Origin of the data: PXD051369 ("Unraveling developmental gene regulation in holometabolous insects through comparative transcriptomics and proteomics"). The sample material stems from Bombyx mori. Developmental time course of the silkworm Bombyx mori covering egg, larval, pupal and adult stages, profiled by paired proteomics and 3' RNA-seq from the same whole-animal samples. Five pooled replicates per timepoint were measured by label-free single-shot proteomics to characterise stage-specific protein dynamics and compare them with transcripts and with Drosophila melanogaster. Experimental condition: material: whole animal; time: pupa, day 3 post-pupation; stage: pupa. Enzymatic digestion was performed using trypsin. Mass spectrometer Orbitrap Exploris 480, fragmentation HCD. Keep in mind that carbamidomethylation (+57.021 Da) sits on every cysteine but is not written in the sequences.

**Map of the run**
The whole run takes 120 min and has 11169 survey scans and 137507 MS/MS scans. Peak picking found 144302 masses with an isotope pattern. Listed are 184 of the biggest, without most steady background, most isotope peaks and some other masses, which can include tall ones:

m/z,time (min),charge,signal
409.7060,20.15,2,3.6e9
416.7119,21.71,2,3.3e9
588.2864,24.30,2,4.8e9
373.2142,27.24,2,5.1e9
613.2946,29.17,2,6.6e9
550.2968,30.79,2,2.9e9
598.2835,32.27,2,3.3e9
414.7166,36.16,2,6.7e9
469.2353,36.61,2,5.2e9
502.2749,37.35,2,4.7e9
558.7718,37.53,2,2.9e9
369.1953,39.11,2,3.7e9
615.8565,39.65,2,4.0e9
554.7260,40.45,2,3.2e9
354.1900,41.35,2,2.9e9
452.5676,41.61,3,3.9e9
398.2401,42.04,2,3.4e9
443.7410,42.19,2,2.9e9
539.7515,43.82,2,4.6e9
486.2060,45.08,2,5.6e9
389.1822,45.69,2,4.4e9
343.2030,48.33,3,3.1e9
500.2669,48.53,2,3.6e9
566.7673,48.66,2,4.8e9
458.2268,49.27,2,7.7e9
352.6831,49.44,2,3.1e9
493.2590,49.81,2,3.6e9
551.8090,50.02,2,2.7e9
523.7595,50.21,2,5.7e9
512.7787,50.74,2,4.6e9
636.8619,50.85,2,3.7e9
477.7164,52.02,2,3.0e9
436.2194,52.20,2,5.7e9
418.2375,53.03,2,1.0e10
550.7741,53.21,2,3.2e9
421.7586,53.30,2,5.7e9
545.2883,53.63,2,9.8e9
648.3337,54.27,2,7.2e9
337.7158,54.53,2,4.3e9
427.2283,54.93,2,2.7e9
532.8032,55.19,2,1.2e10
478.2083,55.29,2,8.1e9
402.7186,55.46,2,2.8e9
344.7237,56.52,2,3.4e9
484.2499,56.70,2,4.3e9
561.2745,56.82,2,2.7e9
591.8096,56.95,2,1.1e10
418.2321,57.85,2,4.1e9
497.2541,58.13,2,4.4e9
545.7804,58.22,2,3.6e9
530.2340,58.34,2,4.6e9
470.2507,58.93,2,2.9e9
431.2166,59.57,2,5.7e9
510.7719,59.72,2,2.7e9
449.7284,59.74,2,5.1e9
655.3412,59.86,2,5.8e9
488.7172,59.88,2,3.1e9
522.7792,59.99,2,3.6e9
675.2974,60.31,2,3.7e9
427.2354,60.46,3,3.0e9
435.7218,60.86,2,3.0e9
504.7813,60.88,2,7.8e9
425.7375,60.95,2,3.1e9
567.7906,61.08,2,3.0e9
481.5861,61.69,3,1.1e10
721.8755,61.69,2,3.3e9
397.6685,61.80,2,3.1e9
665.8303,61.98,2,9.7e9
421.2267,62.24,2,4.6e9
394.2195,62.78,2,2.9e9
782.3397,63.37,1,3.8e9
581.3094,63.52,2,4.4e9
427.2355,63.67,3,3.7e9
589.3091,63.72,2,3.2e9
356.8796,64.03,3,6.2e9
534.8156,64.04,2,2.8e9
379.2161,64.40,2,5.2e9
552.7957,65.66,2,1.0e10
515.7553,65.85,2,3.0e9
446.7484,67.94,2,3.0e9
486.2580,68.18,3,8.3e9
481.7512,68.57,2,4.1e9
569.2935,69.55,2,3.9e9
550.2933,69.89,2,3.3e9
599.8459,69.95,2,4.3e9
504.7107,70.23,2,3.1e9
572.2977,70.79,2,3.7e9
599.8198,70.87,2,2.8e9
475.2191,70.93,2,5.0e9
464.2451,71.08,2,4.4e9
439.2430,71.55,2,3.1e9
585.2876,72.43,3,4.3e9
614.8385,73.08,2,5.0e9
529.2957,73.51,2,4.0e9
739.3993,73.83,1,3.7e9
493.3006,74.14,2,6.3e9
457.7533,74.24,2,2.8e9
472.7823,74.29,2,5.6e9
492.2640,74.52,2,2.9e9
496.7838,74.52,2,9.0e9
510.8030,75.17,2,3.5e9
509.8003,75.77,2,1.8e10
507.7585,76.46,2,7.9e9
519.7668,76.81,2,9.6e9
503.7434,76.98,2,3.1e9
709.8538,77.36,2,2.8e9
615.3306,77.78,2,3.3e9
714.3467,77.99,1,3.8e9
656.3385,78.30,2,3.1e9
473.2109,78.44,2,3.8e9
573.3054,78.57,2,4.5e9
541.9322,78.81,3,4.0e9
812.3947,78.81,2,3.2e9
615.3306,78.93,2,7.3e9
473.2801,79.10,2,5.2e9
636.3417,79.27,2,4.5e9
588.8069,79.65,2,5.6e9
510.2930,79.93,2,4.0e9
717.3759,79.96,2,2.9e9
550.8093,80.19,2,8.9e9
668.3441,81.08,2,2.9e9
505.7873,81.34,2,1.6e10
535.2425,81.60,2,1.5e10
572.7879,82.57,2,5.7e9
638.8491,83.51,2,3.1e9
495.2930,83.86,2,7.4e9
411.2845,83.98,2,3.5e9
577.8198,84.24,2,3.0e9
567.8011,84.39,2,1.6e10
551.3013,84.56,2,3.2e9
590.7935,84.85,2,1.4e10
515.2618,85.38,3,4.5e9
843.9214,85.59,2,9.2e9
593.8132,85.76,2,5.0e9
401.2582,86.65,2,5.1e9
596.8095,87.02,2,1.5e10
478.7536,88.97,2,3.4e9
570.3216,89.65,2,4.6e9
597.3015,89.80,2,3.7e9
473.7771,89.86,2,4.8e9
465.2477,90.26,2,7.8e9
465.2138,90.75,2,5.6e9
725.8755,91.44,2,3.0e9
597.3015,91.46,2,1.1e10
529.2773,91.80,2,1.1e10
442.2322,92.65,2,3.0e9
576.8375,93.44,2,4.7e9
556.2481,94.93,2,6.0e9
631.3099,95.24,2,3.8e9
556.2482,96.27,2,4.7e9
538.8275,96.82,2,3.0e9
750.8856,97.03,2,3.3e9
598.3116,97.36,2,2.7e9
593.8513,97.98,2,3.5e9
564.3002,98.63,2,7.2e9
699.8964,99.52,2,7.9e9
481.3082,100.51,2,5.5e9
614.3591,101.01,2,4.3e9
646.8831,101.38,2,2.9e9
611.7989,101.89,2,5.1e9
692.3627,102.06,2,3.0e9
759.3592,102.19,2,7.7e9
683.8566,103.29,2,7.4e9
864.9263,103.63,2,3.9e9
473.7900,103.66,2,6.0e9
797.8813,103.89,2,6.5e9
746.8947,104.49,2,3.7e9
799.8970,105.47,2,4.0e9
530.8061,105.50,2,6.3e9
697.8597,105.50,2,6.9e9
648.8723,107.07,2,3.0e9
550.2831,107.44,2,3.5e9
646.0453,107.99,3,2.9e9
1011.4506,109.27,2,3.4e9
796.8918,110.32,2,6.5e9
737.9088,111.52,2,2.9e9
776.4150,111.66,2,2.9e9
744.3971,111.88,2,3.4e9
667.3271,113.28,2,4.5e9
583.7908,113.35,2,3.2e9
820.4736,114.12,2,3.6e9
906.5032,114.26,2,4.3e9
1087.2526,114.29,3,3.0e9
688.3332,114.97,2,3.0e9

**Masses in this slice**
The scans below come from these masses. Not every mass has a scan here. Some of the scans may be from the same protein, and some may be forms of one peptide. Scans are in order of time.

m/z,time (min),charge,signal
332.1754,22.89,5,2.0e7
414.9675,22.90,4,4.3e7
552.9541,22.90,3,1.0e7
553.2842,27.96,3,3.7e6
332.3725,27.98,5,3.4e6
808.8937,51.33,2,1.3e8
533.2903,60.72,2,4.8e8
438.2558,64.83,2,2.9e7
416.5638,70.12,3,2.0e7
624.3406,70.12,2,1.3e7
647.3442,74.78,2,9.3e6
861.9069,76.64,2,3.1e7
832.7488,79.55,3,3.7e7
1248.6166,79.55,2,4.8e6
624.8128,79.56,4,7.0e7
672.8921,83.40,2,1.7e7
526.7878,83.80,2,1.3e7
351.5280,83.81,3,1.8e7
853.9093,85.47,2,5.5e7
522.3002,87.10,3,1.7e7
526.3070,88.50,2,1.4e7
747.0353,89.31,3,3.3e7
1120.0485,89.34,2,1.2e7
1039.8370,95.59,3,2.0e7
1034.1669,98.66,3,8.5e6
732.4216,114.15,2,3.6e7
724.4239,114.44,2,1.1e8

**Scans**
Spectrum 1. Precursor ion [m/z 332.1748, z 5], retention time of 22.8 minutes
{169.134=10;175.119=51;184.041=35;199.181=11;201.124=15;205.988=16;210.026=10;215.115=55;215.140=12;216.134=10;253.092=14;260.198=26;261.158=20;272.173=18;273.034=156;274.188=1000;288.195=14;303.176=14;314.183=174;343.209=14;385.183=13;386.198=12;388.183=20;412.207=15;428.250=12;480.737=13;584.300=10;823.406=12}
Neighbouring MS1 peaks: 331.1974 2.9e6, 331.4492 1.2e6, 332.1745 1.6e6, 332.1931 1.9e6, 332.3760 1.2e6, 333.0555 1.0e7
Candidates, best first:
- LGSKDPVHPNDHVNK, probability 0.90
What each peak is:
261.158  y(2)
386.198  y(10)^3+
412.207  y(7)^2+
480.737  y(8)^2+
823.406  y(7)

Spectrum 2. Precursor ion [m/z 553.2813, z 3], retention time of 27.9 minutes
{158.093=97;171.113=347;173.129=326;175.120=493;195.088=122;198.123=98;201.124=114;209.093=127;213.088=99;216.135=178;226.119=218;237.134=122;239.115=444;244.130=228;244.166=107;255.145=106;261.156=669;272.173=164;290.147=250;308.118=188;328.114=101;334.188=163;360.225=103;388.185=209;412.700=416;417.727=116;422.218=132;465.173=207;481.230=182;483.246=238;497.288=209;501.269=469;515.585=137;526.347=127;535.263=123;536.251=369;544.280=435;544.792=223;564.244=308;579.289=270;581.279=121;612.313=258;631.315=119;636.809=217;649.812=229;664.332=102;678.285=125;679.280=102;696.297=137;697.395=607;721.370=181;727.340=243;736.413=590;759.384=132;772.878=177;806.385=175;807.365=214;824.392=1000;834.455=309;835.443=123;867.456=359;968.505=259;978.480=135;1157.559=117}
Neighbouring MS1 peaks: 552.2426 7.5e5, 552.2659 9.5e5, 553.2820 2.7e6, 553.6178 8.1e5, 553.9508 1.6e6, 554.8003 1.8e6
Against scan 1, the neutral mass is about 0.98 Da heavier. Recurring here: that scan's y(2). Moved by the same mass, divided by the ion's charge: scan 1's y(7) to 824.392, y(7)^2+ to 412.700, y(8)^2+ to 481.230.
Candidates, best first:
- LGSKDPVHPN(+0.98)DHVNK, probability 0.98
What each peak is:
171.113  b(2)
198.123  SK-H2O internal
213.088  DP internal
216.135  SK internal
237.134  VH internal
244.130  y(2)-NH3
261.156  y(2)
328.114  PN(+0.98)D internal
334.188  PVH internal
360.225  y(3)
388.185  GSKD internal
412.700  y(7)^2+
417.727  b(8)^2+
465.173  HPN(+0.98)D internal
481.230  y(8)^2+
497.288  y(4)
501.269  b(5)
515.585  y(14)^3+
564.244  PN(+0.98)DHV internal
579.289  y(10)^2+
581.279  b(11)^2+
612.313  y(5)
636.809  y(11)^2+
649.812  b(12)^2+
678.285  PN(+0.98)DHVN internal
697.395  b(7)
727.340  y(6)
772.878  y(14)^2+
806.385  y(7)-H2O
807.365  y(7)-NH3
824.392  y(7)
834.455  b(8)
1157.559  y(10)

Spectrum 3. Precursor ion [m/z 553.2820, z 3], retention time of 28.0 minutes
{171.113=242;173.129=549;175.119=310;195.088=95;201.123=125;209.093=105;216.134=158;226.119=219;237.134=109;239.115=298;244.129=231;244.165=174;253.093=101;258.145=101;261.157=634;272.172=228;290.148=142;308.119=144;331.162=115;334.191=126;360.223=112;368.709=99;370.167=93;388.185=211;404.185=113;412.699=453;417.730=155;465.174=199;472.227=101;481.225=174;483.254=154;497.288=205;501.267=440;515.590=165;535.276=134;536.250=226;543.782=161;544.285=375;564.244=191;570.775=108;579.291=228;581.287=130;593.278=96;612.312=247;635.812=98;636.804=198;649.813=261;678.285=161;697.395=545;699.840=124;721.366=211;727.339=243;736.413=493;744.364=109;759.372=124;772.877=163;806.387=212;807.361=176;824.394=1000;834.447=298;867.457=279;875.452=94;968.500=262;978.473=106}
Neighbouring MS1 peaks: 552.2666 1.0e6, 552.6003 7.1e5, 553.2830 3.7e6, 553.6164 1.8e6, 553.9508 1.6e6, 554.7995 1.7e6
The same precursor as scan 2 and at about the same time. Recurring here: scan 2's y(6), y(7), y(7)^2+, y(8)^2+, y(10)^2+, y(11)^2+, y(14)^2+ and y(14)^3+.
Candidates, best first:
- LGSKDPVHPN(+0.98)DHVNK, probability 0.98
What each peak is:
171.113  b(2)
216.134  SK internal
237.134  VH internal
244.129  y(2)-NH3
253.093  DH internal
258.145  b(3)
261.157  y(2)
331.162  SKD internal
334.191  PVH internal
360.223  y(3)
388.185  GSKD internal
404.185  y(7)-NH3^2+
412.699  y(7)^2+
417.730  b(8)^2+
465.174  HPN(+0.98)D internal
472.227  y(8)-H2O^2+
481.225  y(8)^2+
483.254  b(5)-H2O
497.288  y(4)
501.267  b(5)
515.590  y(14)^3+
564.244  PN(+0.98)DHV internal
570.775  y(10)-NH3^2+
579.291  y(10)^2+
581.287  b(11)^2+
612.312  y(5)
636.804  y(11)^2+
649.813  b(12)^2+
678.285  PN(+0.98)DHVN internal
697.395  b(7)
727.339  y(6)
744.364  y(13)^2+
772.877  y(14)^2+
806.387  y(7)-H2O
807.361  y(7)-NH3
824.394  y(7)
834.447  b(8)

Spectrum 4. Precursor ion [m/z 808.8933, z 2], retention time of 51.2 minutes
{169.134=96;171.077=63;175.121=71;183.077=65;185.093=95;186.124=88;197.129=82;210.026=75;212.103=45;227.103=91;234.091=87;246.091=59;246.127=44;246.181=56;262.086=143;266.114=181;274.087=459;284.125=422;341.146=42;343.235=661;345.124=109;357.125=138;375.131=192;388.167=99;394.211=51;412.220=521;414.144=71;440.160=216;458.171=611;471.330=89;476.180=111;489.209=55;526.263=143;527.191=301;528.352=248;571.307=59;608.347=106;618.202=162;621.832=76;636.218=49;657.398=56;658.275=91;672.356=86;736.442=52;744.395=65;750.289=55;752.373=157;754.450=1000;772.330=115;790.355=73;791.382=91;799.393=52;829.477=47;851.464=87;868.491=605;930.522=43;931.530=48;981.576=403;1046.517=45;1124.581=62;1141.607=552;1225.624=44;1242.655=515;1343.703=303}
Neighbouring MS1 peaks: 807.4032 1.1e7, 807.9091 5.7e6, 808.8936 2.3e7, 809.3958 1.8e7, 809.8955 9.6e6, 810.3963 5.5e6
Candidates, best first:
- (+42.01)-ACTTCLNPEGKPVK, probability 0.99
What each peak is:
169.134  PV-CO internal
186.124  GK internal
197.129  PV internal
212.103  NP internal
227.103  PE internal
234.091  CT-CO internal
246.091  a(2)
246.181  y(2)
262.086  CT internal
266.114  PEG-H2O internal
274.087  b(2)
284.125  PEG internal
341.146  NPE internal
343.235  y(3)
357.125  b(3)-H2O
375.131  b(3)
388.167  CLN internal
412.220  PEGK internal
458.171  b(4)-H2O
471.330  y(4)
476.180  b(4)
528.352  y(5)
571.307  y(10)^2+
608.347  PEGKPV internal
618.202  b(5)-H2O
621.832  y(11)^2+
636.218  b(5)
657.398  y(6)
672.356  y(12)^2+
736.442  y(7)-H2O
752.373  y(13)^2+
754.450  y(7)
851.464  y(8)-NH3
868.491  y(8)
981.576  y(9)
1124.581  y(10)-NH3
1141.607  y(10)
1225.624  y(11)-NH3
1242.655  y(11)
1343.703  y(12)

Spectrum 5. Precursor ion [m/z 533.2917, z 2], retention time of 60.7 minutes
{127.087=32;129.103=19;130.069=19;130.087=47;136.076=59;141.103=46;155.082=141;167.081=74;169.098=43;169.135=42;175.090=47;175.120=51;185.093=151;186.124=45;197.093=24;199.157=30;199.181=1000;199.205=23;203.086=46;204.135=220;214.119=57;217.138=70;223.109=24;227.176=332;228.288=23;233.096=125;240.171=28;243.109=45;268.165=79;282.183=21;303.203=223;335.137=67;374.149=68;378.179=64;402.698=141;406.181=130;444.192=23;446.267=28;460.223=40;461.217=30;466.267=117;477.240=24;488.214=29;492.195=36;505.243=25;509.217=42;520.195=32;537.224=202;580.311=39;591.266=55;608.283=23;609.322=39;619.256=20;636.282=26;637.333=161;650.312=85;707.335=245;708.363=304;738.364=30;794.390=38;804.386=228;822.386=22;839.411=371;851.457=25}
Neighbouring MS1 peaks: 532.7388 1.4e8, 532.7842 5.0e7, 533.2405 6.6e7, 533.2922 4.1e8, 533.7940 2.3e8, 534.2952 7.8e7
Candidates, best first:
- VNIEYGLEK at M+1, probability 0.55
What each peak is:
129.103  y(1)-H2O
130.087  y(1)-NH3
136.076  immonium Y
186.124  a(2)
197.093  b(2)-NH3
214.119  b(2)
446.267  y(4)
609.322  y(5)
738.364  y(6)
851.457  y(7)

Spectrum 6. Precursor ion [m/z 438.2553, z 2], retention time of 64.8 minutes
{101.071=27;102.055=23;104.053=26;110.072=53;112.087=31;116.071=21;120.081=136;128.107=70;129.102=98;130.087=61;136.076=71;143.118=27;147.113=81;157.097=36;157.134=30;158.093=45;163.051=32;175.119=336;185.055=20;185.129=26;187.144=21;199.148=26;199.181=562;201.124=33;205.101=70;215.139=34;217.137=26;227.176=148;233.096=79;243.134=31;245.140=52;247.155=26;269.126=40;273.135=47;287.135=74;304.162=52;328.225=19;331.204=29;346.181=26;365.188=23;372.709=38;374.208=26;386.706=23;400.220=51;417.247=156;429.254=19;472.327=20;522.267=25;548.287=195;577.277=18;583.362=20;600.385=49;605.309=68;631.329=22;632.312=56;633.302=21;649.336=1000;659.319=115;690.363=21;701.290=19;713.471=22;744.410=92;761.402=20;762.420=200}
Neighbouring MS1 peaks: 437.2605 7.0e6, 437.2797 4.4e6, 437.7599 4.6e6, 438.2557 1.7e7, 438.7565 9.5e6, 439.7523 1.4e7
Candidates, best first:
- LLTMIER, probability 0.99
What each peak is:
102.055  immonium E
104.053  immonium M
112.087  immonium R-NH3
158.093  y(1)-NH3
175.119  y(1)
187.144  LT-CO internal
199.181  a(2)
205.101  TM-CO internal
215.139  LT internal
227.176  b(2)
233.096  TM internal
243.134  IE internal
287.135  y(2)-NH3
304.162  y(2)
328.225  b(3)
346.181  LTM internal
372.709  y(6)-H2O^2+
400.220  y(3)-NH3
417.247  y(3)
429.254  prec-H2O^2+
548.287  y(4)
631.329  y(5)-H2O
632.312  y(5)-NH3
649.336  y(5)
744.410  y(6)-H2O
762.420  y(6)

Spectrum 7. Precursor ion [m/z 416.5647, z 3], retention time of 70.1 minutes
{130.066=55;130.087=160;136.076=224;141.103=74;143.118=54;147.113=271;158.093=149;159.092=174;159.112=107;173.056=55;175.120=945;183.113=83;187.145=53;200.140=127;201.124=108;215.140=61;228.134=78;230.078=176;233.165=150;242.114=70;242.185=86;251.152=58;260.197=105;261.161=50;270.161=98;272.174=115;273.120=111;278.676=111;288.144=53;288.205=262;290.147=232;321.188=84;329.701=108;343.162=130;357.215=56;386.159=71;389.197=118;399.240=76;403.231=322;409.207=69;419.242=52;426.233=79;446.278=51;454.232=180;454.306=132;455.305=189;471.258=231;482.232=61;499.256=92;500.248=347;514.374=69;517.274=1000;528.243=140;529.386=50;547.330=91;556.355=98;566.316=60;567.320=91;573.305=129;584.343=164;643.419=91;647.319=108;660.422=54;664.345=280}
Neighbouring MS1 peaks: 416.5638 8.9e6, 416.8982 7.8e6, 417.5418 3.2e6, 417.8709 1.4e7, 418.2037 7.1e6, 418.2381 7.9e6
Candidates, best first:
- LKDNLFNLDR, probability 0.99
What each peak is:
158.093  y(1)-NH3
175.120  y(1)
200.140  NL-CO internal
228.134  NL internal
230.078  DN internal
233.165  LF-CO internal
242.185  b(2)
261.161  LF internal
273.120  y(2)-NH3
290.147  y(2)
343.162  DNL internal
357.215  b(3)
403.231  y(3)
454.232  b(4)-NH3
471.258  b(4)
500.248  y(4)-NH3
517.274  y(4)
567.320  b(5)-NH3
584.343  b(5)
647.319  y(5)-NH3
664.345  y(5)

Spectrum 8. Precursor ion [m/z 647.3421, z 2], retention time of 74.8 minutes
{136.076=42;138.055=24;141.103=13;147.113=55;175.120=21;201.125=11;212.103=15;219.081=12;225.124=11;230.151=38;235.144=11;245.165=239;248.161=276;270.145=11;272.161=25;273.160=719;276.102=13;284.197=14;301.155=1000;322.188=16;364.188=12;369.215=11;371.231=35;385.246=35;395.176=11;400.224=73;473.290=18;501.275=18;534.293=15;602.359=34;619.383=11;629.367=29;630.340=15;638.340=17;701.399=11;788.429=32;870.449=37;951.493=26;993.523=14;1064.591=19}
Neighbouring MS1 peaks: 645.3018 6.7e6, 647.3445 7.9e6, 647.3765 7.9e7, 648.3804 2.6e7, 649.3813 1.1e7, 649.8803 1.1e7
Candidates, best first:
- QTLYSIDANLR, probability 0.80
What each peak is:
136.076  immonium Y
175.120  y(1)
212.103  b(2)-H2O
473.290  y(4)
638.340  prec-H2O^2+
701.399  y(6)
788.429  y(7)
951.493  y(8)
1064.591  y(9)

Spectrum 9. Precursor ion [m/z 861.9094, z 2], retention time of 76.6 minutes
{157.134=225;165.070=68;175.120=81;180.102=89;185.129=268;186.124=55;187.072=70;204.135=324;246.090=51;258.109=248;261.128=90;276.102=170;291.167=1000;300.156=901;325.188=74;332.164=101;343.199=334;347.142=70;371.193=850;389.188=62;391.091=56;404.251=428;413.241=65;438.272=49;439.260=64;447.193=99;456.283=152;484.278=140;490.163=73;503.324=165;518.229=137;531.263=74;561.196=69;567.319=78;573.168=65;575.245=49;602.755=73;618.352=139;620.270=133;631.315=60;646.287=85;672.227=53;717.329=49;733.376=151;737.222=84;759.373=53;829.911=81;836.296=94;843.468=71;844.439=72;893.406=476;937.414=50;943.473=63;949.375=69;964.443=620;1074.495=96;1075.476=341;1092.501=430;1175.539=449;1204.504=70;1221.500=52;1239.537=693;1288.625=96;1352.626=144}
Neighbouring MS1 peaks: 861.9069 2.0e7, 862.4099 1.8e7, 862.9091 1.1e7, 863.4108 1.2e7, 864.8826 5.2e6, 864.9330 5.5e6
Candidates, best first:
- IADAIM(+15.99)QACDDVISGK, probability 0.99
What each peak is:
157.134  a(2)
185.129  b(2)
186.124  y(2)-H2O
187.072  AD internal
204.135  y(2)
258.109  ADA internal
261.128  IM(+15.99) internal
276.102  M(+15.99)Q internal
291.167  y(3)
300.156  b(3)
332.164  AIM(+15.99) internal
343.199  a(4)
347.142  M(+15.99)QA internal
371.193  b(4)
389.188  IM(+15.99)Q internal
391.091  CDD internal
404.251  y(4)
447.193  DAIM(+15.99) internal
456.283  a(5)
484.278  b(5)
490.163  CDDV internal
503.324  y(5)
567.319  b(6)-CH4SO
618.352  y(6)
620.270  y(11)^2+
631.315  b(6)
733.376  y(7)
759.373  b(7)
829.911  prec-CH4SO^2+
893.406  y(8)
964.443  y(9)
1074.495  y(10)-H2O
1075.476  y(10)-NH3
1092.501  y(10)
1175.539  y(11)-CH4SO
1239.537  y(11)
1288.625  y(12)-CH4SO
1352.626  y(12)

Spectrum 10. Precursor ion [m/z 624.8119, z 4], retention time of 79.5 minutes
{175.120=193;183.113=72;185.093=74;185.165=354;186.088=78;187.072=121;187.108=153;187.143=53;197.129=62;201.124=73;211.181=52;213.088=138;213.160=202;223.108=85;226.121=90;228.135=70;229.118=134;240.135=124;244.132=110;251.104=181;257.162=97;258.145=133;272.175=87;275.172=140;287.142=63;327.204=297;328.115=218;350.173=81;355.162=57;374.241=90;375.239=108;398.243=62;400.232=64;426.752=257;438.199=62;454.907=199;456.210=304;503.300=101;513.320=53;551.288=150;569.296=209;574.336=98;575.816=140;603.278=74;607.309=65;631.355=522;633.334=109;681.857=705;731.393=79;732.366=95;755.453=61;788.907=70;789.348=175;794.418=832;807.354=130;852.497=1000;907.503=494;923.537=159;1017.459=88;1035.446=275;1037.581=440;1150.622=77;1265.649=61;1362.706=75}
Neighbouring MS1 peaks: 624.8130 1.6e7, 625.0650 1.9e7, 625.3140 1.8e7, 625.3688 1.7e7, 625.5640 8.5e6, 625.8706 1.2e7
Candidates, best first:
- EKDTFGELDVPDDKLYGAQTVR, probability 0.99
What each peak is:
175.120  y(1)
183.113  TV-H2O internal
185.093  PD-CO internal
187.072  GE internal
197.129  VP internal
201.124  TV internal
213.088  PD internal
229.118  LD internal
240.135  b(2)-H2O
244.132  KD internal
257.162  y(2)-NH3
258.145  b(2)
328.115  PDD internal
355.162  b(3)-H2O
375.239  y(3)
454.907  y(12)^3+
456.210  b(4)-H2O
503.300  y(4)
569.296  PDDKL internal
574.336  y(5)
575.816  y(10)^2+
603.278  b(5)-H2O
631.355  y(6)
633.334  y(11)^2+
681.857  y(12)^2+
731.393  y(13)^2+
788.907  y(14)^2+
789.348  b(7)-H2O
794.418  y(7)
807.354  b(7)
907.503  y(8)
1017.459  b(9)-H2O
1150.622  y(10)
1265.649  y(11)
1362.706  y(12)
Apparently also in the isolation window: LVNAPELLQPR [z=2] - b(2) 213.160, y(2) 272.175, b(3) 327.204, b(4) 398.243, y(3) 400.232, y(4) 513.320, y(7) 852.497, y(8) 923.537, y(9) 1037.581

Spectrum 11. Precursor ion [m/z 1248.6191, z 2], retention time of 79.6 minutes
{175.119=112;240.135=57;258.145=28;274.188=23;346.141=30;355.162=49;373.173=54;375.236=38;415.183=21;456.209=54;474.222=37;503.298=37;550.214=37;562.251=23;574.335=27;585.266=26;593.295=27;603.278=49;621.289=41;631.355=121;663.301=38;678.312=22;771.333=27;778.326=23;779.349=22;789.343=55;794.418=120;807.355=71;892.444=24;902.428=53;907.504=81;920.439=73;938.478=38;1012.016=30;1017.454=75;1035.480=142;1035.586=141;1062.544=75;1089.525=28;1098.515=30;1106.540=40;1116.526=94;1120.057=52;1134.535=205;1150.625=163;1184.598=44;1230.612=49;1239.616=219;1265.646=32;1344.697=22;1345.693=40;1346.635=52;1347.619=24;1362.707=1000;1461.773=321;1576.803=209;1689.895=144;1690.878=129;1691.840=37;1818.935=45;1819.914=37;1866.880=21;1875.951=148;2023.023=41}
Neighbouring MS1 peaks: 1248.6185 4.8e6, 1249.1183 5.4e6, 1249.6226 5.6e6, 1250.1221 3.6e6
The same neutral mass as scan 10, at another charge and at about the same time. Recurring here: that scan's y(4), y(5), y(6), y(7), y(8), y(10), y(11) and y(12).
Candidates, best first:
- EKDTFGELDVPDDKLYGAQTVR, probability 0.99
What each peak is:
175.119  y(1)
240.135  b(2)-H2O
258.145  b(2)
274.188  y(2)
355.162  b(3)-H2O
373.173  b(3)
375.236  y(3)
415.183  GELD internal
456.209  b(4)-H2O
474.222  b(4)
503.298  y(4)
574.335  y(5)
593.295  a(5)
603.278  b(5)-H2O
621.289  b(5)
631.355  y(6)
678.312  b(6)
789.343  b(7)-H2O
794.418  y(7)
807.355  b(7)
892.444  a(8)
902.428  b(8)-H2O
907.504  y(8)
920.439  b(8)
938.478  y(17)^2+
1012.016  y(18)^2+
1017.454  b(9)-H2O
1062.544  y(19)^2+
1106.540  a(10)
1116.526  b(10)-H2O
1120.057  y(20)^2+
1134.535  b(10)
1150.625  y(10)
1239.616  prec-H2O^2+
1265.646  y(11)
1344.697  y(12)-H2O
1345.693  y(12)-NH3
1362.707  y(12)
1461.773  y(13)
1576.803  y(14)
1689.895  y(15)
1818.935  y(16)
1875.951  y(17)
2023.023  y(18)

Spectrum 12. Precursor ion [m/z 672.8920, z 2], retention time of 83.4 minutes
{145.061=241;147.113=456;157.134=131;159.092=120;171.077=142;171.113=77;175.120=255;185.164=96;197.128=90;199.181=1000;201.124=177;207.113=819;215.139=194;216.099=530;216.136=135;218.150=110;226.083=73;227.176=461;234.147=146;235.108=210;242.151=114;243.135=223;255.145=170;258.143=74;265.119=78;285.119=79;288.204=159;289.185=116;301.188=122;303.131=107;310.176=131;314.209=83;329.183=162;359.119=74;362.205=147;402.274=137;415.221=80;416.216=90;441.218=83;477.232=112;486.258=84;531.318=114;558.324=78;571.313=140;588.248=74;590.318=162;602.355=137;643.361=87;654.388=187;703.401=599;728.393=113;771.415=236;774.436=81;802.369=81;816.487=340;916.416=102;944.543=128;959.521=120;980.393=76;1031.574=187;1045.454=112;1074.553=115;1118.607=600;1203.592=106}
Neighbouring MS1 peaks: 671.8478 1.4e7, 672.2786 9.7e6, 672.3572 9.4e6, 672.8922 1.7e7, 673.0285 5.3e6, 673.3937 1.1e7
Candidates, best first:
- LLSSQITAELAAK, probability 0.99
What each peak is:
147.113  y(1)
199.181  a(2)
201.124  y(2)-NH3
218.150  y(2)
227.176  b(2)
285.119  SSQ-H2O internal
289.185  y(3)
303.131  SSQ internal
314.209  b(3)
329.183  SQI internal
402.274  y(4)
415.221  ITAE internal
416.216  LSSQ internal
531.318  y(5)
602.355  y(6)
703.401  y(7)
816.487  y(8)
944.543  y(9)
1031.574  y(10)
1118.607  y(11)

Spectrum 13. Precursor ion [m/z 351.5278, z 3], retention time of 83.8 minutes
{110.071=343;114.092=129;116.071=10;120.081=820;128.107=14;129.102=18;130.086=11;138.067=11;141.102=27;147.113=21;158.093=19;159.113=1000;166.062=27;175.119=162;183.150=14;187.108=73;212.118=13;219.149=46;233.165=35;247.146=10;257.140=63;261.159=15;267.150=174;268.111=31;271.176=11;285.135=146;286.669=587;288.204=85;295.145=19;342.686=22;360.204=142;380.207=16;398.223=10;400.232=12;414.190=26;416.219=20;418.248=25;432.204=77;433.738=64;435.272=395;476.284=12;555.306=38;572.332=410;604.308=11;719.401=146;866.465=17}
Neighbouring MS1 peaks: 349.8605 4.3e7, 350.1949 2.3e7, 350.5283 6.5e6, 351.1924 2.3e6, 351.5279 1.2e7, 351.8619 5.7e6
Candidates, best first:
- SVFFHFIR, probability 0.99
What each peak is:
110.071  immonium H
120.081  immonium F
158.093  y(1)-NH3
159.113  a(2)
175.119  y(1)
187.108  b(2)
219.149  VF-CO internal
233.165  FI-CO internal
247.146  VF internal
257.140  FH-CO internal
261.159  FI internal
267.150  FF-CO internal
271.176  y(2)-NH3
285.135  FH internal
286.669  y(4)^2+
288.204  y(2)
295.145  FF internal
360.204  y(5)^2+
418.248  y(3)-NH3
432.204  FFH internal
433.738  y(6)^2+
435.272  y(3)
555.306  y(4)-NH3
572.332  y(4)
719.401  y(5)
866.465  y(6)

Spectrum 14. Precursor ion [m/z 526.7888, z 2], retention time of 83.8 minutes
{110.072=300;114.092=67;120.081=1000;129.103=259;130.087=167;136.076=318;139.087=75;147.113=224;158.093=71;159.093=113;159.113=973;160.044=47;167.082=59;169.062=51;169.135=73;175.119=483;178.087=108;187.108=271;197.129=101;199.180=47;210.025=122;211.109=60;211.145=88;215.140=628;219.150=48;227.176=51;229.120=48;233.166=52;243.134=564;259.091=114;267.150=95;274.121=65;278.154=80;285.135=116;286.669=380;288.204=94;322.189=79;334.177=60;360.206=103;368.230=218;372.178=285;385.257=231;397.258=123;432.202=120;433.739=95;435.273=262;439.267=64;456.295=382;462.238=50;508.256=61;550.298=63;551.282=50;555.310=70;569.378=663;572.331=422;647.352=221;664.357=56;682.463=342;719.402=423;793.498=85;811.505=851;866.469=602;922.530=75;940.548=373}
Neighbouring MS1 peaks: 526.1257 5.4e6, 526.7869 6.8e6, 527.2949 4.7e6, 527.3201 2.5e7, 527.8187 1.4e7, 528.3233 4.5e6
Same neutral mass as scan 13, in a different charge state and at about the same time. Shared peaks include scan 13's y(2), y(3), y(4), y(4)^2+, y(5), y(5)^2+, y(6) and y(6)^2+.
Candidates, best first:
- SVFFHFIR, probability 0.99
What each peak is:
110.072  immonium H
120.081  immonium F
158.093  y(1)-NH3
159.113  a(2)
175.119  y(1)
187.108  b(2)
278.154  y(4)-NH3^2+
285.135  FH internal
286.669  y(4)^2+
288.204  y(2)
334.177  b(3)
360.206  y(5)^2+
432.202  FFH internal
433.739  y(6)^2+
435.273  y(3)
555.310  y(4)-NH3
572.331  y(4)
719.402  y(5)
866.469  y(6)
Apparently also in the isolation window: IEEILAPLR [z=2] - b(2) 243.134, b(3) 372.178, y(3) 385.257, y(4) 456.295, y(5) 569.378, y(6) 682.463, y(7) 811.505, y(8) 940.548

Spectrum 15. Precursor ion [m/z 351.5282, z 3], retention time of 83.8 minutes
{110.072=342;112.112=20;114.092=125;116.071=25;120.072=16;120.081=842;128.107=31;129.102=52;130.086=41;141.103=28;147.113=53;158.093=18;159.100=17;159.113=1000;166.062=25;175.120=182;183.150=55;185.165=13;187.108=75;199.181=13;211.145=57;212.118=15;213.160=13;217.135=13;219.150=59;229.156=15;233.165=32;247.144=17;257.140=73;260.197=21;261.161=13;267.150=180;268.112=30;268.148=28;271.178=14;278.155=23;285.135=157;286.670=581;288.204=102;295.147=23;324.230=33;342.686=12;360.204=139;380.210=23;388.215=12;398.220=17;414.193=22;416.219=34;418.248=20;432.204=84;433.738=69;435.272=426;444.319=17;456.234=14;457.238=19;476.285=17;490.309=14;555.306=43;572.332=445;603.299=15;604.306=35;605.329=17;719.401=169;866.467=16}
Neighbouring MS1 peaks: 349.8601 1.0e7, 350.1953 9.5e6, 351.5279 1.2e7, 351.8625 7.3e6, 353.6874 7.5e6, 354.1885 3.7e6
Same neutral mass as scan 14, in a different charge state and at about the same time. The peaks in common include scan 14's y(2), y(3), y(4), y(4)^2+, y(5), y(5)^2+, y(6) and y(6)^2+.
Candidates, best first:
- SVFFHFIR, probability 0.99
What each peak is:
110.072  immonium H
120.081  immonium F
158.093  y(1)-NH3
159.113  a(2)
175.120  y(1)
187.108  b(2)
219.150  VF-CO internal
233.165  FI-CO internal
247.144  VF internal
257.140  FH-CO internal
261.161  FI internal
267.150  FF-CO internal
271.178  y(2)-NH3
278.155  y(4)-NH3^2+
285.135  FH internal
286.670  y(4)^2+
288.204  y(2)
295.147  FF internal
360.204  y(5)^2+
398.220  HFI internal
418.248  y(3)-NH3
432.204  FFH internal
433.738  y(6)^2+
435.272  y(3)
555.306  y(4)-NH3
572.332  y(4)
719.401  y(5)
866.467  y(6)

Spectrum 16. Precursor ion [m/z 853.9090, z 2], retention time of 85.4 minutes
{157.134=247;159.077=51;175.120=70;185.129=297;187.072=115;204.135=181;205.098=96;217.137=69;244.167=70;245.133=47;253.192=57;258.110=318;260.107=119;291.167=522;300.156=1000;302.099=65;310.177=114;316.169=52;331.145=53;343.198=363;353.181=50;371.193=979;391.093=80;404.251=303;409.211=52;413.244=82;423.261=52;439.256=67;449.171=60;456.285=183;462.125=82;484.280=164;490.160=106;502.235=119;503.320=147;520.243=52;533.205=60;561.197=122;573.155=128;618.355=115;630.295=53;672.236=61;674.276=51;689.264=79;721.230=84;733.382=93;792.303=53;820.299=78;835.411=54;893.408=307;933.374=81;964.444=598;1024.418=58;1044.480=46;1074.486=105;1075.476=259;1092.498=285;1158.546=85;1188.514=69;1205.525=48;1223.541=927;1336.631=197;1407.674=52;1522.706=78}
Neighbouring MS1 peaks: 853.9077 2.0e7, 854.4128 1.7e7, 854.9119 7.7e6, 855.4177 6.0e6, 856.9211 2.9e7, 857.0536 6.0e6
Against scan 9, this peptide measures about 16.00 Da lighter. Shared peaks include scan 9's y(3), y(4), y(5), y(6), y(7), y(8), y(9) and y(10). Shifted by that mass: scan 9's y(11) to 1223.541, y(12) to 1336.631.
Candidates, best first:
- IADAIMQACDDVISGK, probability 0.99
What each peak is:
157.134  a(2)
159.077  AD-CO internal
185.129  b(2)
187.072  AD internal
204.135  y(2)
217.137  IM-CO internal
245.133  IM internal
258.110  ADA internal
260.107  MQ internal
291.167  y(3)
300.156  b(3)
316.169  AIM internal
331.145  MQA internal
343.198  a(4)
353.181  b(4)-H2O
371.193  b(4)
391.093  CDD internal
404.251  y(4)
456.285  a(5)
484.280  b(5)
490.160  CDDV internal
503.320  y(5)
618.355  y(6)
733.382  y(7)
893.408  y(8)
964.444  y(9)
1074.486  y(10)-H2O
1075.476  y(10)-NH3
1092.498  y(10)
1205.525  y(11)-H2O
1223.541  y(11)
1336.631  y(12)
1407.674  y(13)
1522.706  y(14)

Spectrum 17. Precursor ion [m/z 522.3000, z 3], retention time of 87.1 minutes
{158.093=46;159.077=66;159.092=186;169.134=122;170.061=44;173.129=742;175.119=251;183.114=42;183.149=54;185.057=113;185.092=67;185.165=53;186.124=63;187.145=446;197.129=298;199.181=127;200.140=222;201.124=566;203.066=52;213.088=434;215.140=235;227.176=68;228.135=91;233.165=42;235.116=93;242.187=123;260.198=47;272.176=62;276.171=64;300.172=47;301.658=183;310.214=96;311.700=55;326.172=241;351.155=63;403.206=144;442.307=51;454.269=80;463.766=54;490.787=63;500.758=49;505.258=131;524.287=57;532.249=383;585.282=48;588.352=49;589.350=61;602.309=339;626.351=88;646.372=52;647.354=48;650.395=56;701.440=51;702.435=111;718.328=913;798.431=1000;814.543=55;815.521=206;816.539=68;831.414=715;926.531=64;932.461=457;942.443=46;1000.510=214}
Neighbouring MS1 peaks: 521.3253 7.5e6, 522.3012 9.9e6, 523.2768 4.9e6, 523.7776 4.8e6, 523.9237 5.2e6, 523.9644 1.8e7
Candidates, best first:
- SLLPDLKPVPGAAMR, probability 0.99
What each peak is:
158.093  y(1)-NH3
173.129  a(2)
175.119  y(1)
183.114  b(2)-H2O
201.124  b(2)
301.658  y(6)^2+
326.172  LPD internal
454.269  PDLK internal
463.766  y(9)^2+
505.258  y(5)
585.282  y(6)-NH3
602.309  y(6)
626.351  y(12)^2+
798.431  y(8)
926.531  y(9)

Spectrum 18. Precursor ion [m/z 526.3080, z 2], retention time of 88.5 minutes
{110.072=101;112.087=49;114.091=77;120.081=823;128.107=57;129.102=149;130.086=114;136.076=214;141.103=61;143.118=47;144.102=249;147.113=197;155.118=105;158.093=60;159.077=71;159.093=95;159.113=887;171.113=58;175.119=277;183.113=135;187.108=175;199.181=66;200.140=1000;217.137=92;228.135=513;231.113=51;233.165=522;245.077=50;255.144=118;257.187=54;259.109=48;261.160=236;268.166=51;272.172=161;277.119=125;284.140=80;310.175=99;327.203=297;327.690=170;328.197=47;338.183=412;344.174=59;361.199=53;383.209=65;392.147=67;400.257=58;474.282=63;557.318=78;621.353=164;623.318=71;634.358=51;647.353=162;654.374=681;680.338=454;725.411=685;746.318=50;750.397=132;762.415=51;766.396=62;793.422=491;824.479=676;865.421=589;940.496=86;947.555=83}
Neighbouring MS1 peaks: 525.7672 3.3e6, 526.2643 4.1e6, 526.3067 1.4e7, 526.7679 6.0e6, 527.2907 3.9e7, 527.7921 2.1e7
Candidates, best first:
- NLVAPWVPR, probability 0.99
What each peak is:
112.087  immonium R-NH3
158.093  y(1)-NH3
159.093  immonium W
175.119  y(1)
200.140  a(2)
228.135  b(2)
255.144  y(2)-NH3
268.166  VAP internal
272.172  y(2)
310.175  b(3)-NH3
327.203  b(3)
327.690  y(5)^2+
383.209  PWV internal
557.318  y(4)
654.374  y(5)
725.411  y(6)
824.479  y(7)
Apparently also in the isolation window: LFIGGLDYR [z=2] - b(2) 261.160, y(2) 338.183, y(5) 623.318, y(6) 680.338, y(7) 793.422, y(8) 940.496

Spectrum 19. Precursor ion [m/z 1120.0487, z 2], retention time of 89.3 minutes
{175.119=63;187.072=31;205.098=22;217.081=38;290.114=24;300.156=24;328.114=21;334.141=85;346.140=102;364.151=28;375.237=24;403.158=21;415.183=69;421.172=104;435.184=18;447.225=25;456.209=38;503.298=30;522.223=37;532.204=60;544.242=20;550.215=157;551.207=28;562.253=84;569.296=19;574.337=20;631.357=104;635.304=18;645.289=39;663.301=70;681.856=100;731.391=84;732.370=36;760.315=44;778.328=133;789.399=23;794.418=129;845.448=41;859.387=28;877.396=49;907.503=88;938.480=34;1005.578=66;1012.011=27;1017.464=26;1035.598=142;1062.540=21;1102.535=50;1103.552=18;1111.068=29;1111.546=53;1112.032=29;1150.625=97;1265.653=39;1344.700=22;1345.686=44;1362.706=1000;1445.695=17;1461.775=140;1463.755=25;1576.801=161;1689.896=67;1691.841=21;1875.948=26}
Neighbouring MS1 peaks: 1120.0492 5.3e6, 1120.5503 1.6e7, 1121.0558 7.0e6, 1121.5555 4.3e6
Relative to scan 10, the neutral mass is about 257.14 Da lighter. Recurring here: that scan's y(6), y(7), y(8), y(10), y(11), y(12), y(12)^2+ and y(13)^2+. Moved by the same mass: that scan's b(7) to 550.215 (b(5) here).
Candidates, best first:
- DTFGELDVPDDKLYGAQTVR, probability 0.99
What each peak is:
175.119  y(1)
187.072  GE internal
205.098  FG internal
217.081  b(2)
300.156  GEL internal
328.114  PDD internal
334.141  FGE internal
346.140  b(3)-H2O
364.151  b(3)
375.237  y(3)
415.183  GELD internal
421.172  b(4)
447.225  FGEL internal
456.209  PDDK internal
503.298  y(4)
522.223  a(5)
532.204  b(5)-H2O
550.215  b(5)
569.296  PDDKL internal
574.337  y(5)
631.357  y(6)
635.304  a(6)
645.289  b(6)-H2O
663.301  b(6)
681.856  y(12)^2+
731.391  y(13)^2+
760.315  b(7)-H2O
778.328  b(7)
794.418  y(7)
845.448  y(15)^2+
859.387  b(8)-H2O
877.396  b(8)
907.503  y(8)
938.480  y(17)^2+
1012.011  y(18)^2+
1035.598  y(9)
1062.540  y(19)^2+
1111.546  prec-NH3^2+
1150.625  y(10)
1265.653  y(11)
1344.700  y(12)-H2O
1345.686  y(12)-NH3
1362.706  y(12)
1445.695  b(13)
1461.775  y(13)
1576.801  y(14)
1689.896  y(15)
1875.948  y(17)

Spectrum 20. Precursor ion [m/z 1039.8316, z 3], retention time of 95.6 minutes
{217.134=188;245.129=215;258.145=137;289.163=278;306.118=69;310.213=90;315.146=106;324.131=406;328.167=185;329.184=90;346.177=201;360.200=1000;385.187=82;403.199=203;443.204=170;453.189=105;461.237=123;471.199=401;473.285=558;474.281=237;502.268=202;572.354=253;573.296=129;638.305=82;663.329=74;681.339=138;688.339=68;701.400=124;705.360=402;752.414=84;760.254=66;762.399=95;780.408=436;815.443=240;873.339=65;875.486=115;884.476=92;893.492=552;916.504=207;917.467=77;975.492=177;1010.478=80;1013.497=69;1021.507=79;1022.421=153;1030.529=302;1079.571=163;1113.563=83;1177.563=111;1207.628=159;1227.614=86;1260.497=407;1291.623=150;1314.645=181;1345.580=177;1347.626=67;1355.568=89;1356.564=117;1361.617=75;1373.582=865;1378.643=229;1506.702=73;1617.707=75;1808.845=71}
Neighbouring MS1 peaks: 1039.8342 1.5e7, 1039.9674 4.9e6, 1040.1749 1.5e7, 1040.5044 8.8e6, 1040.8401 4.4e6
Candidates, best first:
- EGHFPLVIWQTGSGTQSNM(+15.99)NTNEVIANR at M+1, probability 0.95
What each peak is:
217.134  FP-CO internal
245.129  FP internal
289.163  y(2)
306.118  b(3)-H2O
310.213  PLV internal
315.146  WQ internal
324.131  b(3)
360.200  y(3)
443.204  a(4)
453.189  b(4)-H2O
471.199  b(4)
473.285  y(4)
572.354  y(5)
663.329  b(6)-H2O
681.339  b(6)
701.400  y(6)
752.414  a(7)
762.399  b(7)-H2O
780.408  b(7)
815.443  y(7)
875.486  b(8)-H2O
893.492  b(8)
1013.497  y(9)-NH3
1030.529  y(9)
1079.571  b(9)
1113.563  y(10)-CH4SO
1177.563  y(10)
1207.628  b(10)
1227.614  y(11)-CH4SO
1291.623  y(11)
1314.645  y(24)-H2O^2+
1361.617  y(12)-NH3
1378.643  y(12)
1506.702  y(13)

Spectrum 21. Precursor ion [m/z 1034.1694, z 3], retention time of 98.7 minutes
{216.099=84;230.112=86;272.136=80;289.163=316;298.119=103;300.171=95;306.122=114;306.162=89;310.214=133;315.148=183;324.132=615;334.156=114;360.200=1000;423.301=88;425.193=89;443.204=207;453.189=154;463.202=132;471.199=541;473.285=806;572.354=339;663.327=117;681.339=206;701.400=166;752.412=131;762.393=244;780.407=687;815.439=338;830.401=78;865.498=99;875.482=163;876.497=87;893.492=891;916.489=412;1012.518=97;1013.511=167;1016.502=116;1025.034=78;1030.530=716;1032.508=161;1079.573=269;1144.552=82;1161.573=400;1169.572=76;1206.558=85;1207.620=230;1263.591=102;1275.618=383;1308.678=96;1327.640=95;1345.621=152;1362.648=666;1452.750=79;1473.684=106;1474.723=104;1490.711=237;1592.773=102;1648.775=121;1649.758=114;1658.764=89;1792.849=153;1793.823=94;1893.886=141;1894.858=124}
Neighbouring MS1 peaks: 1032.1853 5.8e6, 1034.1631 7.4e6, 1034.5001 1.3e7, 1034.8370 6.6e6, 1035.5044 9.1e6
Candidates, best first:
- EGHFPLVIWQTGSGTQSNMNTNEVIANR, probability 0.99
What each peak is:
216.099  QS internal
230.112  QT internal
272.136  y(2)-NH3
289.163  y(2)
300.171  IW internal
306.122  b(3)-H2O
310.214  PLV internal
315.148  WQ internal
324.132  b(3)
360.200  y(3)
423.301  PLVI internal
443.204  a(4)
453.189  b(4)-H2O
471.199  b(4)
473.285  y(4)
572.354  y(5)
663.327  b(6)-H2O
681.339  b(6)
701.400  y(6)
752.412  a(7)
762.393  b(7)-H2O
780.407  b(7)
815.439  y(7)
865.498  a(8)
875.482  b(8)-H2O
893.492  b(8)
916.489  y(8)
1012.518  y(9)-H2O
1013.511  y(9)-NH3
1030.530  y(9)
1079.573  b(9)
1144.552  y(10)-NH3
1161.573  y(10)
1207.620  b(10)
1275.618  y(11)
1308.678  b(11)
1345.621  y(12)-NH3
1362.648  y(12)
1473.684  y(13)-NH3
1490.711  y(13)
1648.775  y(15)
1893.886  y(18)

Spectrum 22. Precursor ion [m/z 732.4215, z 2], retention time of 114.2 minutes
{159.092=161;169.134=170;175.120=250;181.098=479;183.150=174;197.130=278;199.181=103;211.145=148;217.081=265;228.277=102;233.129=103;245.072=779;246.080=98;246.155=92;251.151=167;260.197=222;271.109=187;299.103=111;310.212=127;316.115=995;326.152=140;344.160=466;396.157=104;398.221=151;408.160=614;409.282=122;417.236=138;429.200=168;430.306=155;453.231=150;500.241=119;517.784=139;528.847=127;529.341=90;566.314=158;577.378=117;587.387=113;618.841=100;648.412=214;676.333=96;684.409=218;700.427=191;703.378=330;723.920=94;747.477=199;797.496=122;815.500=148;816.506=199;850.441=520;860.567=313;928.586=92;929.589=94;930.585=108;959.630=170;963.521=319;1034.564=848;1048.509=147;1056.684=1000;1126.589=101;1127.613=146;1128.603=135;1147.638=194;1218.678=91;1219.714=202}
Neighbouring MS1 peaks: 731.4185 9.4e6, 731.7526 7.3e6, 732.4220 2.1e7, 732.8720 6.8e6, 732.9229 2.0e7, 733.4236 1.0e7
Candidates, best first:
- M(+15.99)PYPVIVAFGILK, probability 0.99
What each peak is:
181.098  b(2)-CH4SO
260.197  y(2)
310.212  PVI internal
344.160  b(3)-CH4SO
408.160  b(3)
409.282  PVIV internal
430.306  y(4)
528.847  y(10)^2+
577.378  y(5)
648.412  y(6)
700.427  prec-CH4SO^2+
723.920  prec-NH3^2+
747.477  y(7)
860.567  y(8)
959.630  y(9)
1056.684  y(10)

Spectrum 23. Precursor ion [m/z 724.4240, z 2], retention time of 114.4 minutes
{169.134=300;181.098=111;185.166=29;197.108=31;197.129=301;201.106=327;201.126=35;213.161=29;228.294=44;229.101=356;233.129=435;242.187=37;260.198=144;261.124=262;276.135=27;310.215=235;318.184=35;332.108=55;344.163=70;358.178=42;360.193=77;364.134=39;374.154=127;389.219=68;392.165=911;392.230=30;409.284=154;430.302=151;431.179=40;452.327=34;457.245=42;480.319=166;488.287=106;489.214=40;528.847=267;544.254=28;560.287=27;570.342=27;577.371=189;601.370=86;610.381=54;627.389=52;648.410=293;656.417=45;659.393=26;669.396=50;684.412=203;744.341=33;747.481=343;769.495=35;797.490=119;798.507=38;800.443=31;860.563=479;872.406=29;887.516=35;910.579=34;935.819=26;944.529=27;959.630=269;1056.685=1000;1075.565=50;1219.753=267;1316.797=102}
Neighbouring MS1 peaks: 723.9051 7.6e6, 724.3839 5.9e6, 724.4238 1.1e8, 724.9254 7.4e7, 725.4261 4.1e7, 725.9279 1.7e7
Against scan 22, this peptide measures about 16.00 Da lighter. Shared peaks include that scan's y(4), y(5), y(6), y(7), y(8), y(9), y(10) and y(10)^2+. Moved by the same mass: scan 22's b(3) to 392.165.
Candidates, best first:
- MPYPVIVAFGILK, probability 0.99
What each peak is:
169.134  PV-CO internal
185.166  VI-CO internal
197.129  PV internal
201.106  a(2)
213.161  VI internal
229.101  b(2)
233.129  PY-CO internal
242.187  y(2)-H2O
260.198  y(2)
261.124  PY internal
276.135  AFG internal
310.215  PVI internal
318.184  VAF internal
358.178  PYP internal
360.193  YPV internal
374.154  b(3)-H2O
389.219  AFGI internal
392.165  b(3)
409.284  PVIV internal
430.302  y(4)
457.245  PYPV internal
480.319  y(9)^2+
489.214  b(4)
528.847  y(10)^2+
577.371  y(5)
610.381  y(11)^2+
627.389  PVIVAF internal
648.410  y(6)
669.396  PYPVIV internal
747.481  y(7)
800.443  b(7)
860.563  y(8)
959.630  y(9)
1056.685  y(10)
1075.565  b(10)
1219.753  y(11)
1316.797  y(12)

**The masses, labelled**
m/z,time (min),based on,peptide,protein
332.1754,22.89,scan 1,LGSKDPVHPNDHVNK,fumarate hydratase (A0A8R2M2L1)
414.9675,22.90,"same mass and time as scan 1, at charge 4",LGSKDPVHPNDHVNK,fumarate hydratase (A0A8R2M2L1)
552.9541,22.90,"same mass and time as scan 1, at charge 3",LGSKDPVHPNDHVNK,fumarate hydratase (A0A8R2M2L1)
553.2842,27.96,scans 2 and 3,LGSKDPVHPN(+0.98)DHVNK,fumarate hydratase (A0A8R2M2L1)
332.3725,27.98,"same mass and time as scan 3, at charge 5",LGSKDPVHPN(+0.98)DHVNK,fumarate hydratase (A0A8R2M2L1)
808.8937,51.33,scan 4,(+42.01)-ACTTCLNPEGKPVK,fumarate hydratase (A0A8R2M2L1)
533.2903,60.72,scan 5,VNIEYGLEK at M+1 (uncertain),"fumarate hydratase (A0A8R2M2L1), if the peptide is right"
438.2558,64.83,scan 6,LLTMIER,Protein AAR2 homolog (A0A8R2AN53)
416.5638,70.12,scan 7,LKDNLFNLDR,Protein AAR2 homolog (A0A8R2AN53)
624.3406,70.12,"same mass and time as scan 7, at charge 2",LKDNLFNLDR,Protein AAR2 homolog (A0A8R2AN53)
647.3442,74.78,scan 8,QTLYSIDANLR (uncertain),"Oxysterol-binding protein (A0A8R1WEE9), if the peptide is right"
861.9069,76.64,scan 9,IADAIM(+15.99)QACDDVISGK,fumarate hydratase (A0A8R2M2L1)
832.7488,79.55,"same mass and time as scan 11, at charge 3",EKDTFGELDVPDDKLYGAQTVR,fumarate hydratase (A0A8R2M2L1)
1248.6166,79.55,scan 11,EKDTFGELDVPDDKLYGAQTVR,fumarate hydratase (A0A8R2M2L1)
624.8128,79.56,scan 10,EKDTFGELDVPDDKLYGAQTVR,fumarate hydratase (A0A8R2M2L1)
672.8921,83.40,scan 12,LLSSQITAELAAK,Protein AAR2 homolog (A0A8R2AN53)
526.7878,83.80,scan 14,SVFFHFIR,Protein AAR2 homolog (A0A8R2AN53)
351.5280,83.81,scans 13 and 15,SVFFHFIR,Protein AAR2 homolog (A0A8R2AN53)
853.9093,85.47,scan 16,IADAIMQACDDVISGK,fumarate hydratase (A0A8R2M2L1)
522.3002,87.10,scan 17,SLLPDLKPVPGAAMR,Protein AAR2 homolog (A0A8R2AN53)
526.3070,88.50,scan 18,NLVAPWVPR,Oxysterol-binding protein (A0A8R1WEE9)
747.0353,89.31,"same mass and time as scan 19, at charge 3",DTFGELDVPDDKLYGAQTVR,fumarate hydratase (A0A8R2M2L1)
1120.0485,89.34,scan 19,DTFGELDVPDDKLYGAQTVR,fumarate hydratase (A0A8R2M2L1)
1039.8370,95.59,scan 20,EGHFPLVIWQTGSGTQSNM(+15.99)NTNEVIANR at M+1,fumarate hydratase (A0A8R2M2L1)
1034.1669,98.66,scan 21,EGHFPLVIWQTGSGTQSNMNTNEVIANR,fumarate hydratase (A0A8R2M2L1)
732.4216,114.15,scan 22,M(+15.99)PYPVIVAFGILK,fumarate hydratase (A0A8R2M2L1)
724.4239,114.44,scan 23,MPYPVIVAFGILK,fumarate hydratase (A0A8R2M2L1)

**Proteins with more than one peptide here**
- Scans 1, 2, 3, 4, 9, 10, 11, 16, 19, 20, 21, 22 and 23: 7 peptides of fumarate hydratase (A0A8R2M2L1). These scans cover residues 2-15, 19-40, 54-66, 82-97, 101-128 and 137-151 of its 478 residues. Scan 5 may belong here too.
- Scans 6, 7, 12, 13, 14, 15 and 17: 5 peptides of Protein AAR2 homolog (101737610, A0A8R2AN53). These scans cover residues 105-114, 129-141, 212-226, 310-317 and 361-367 of its 402 residues.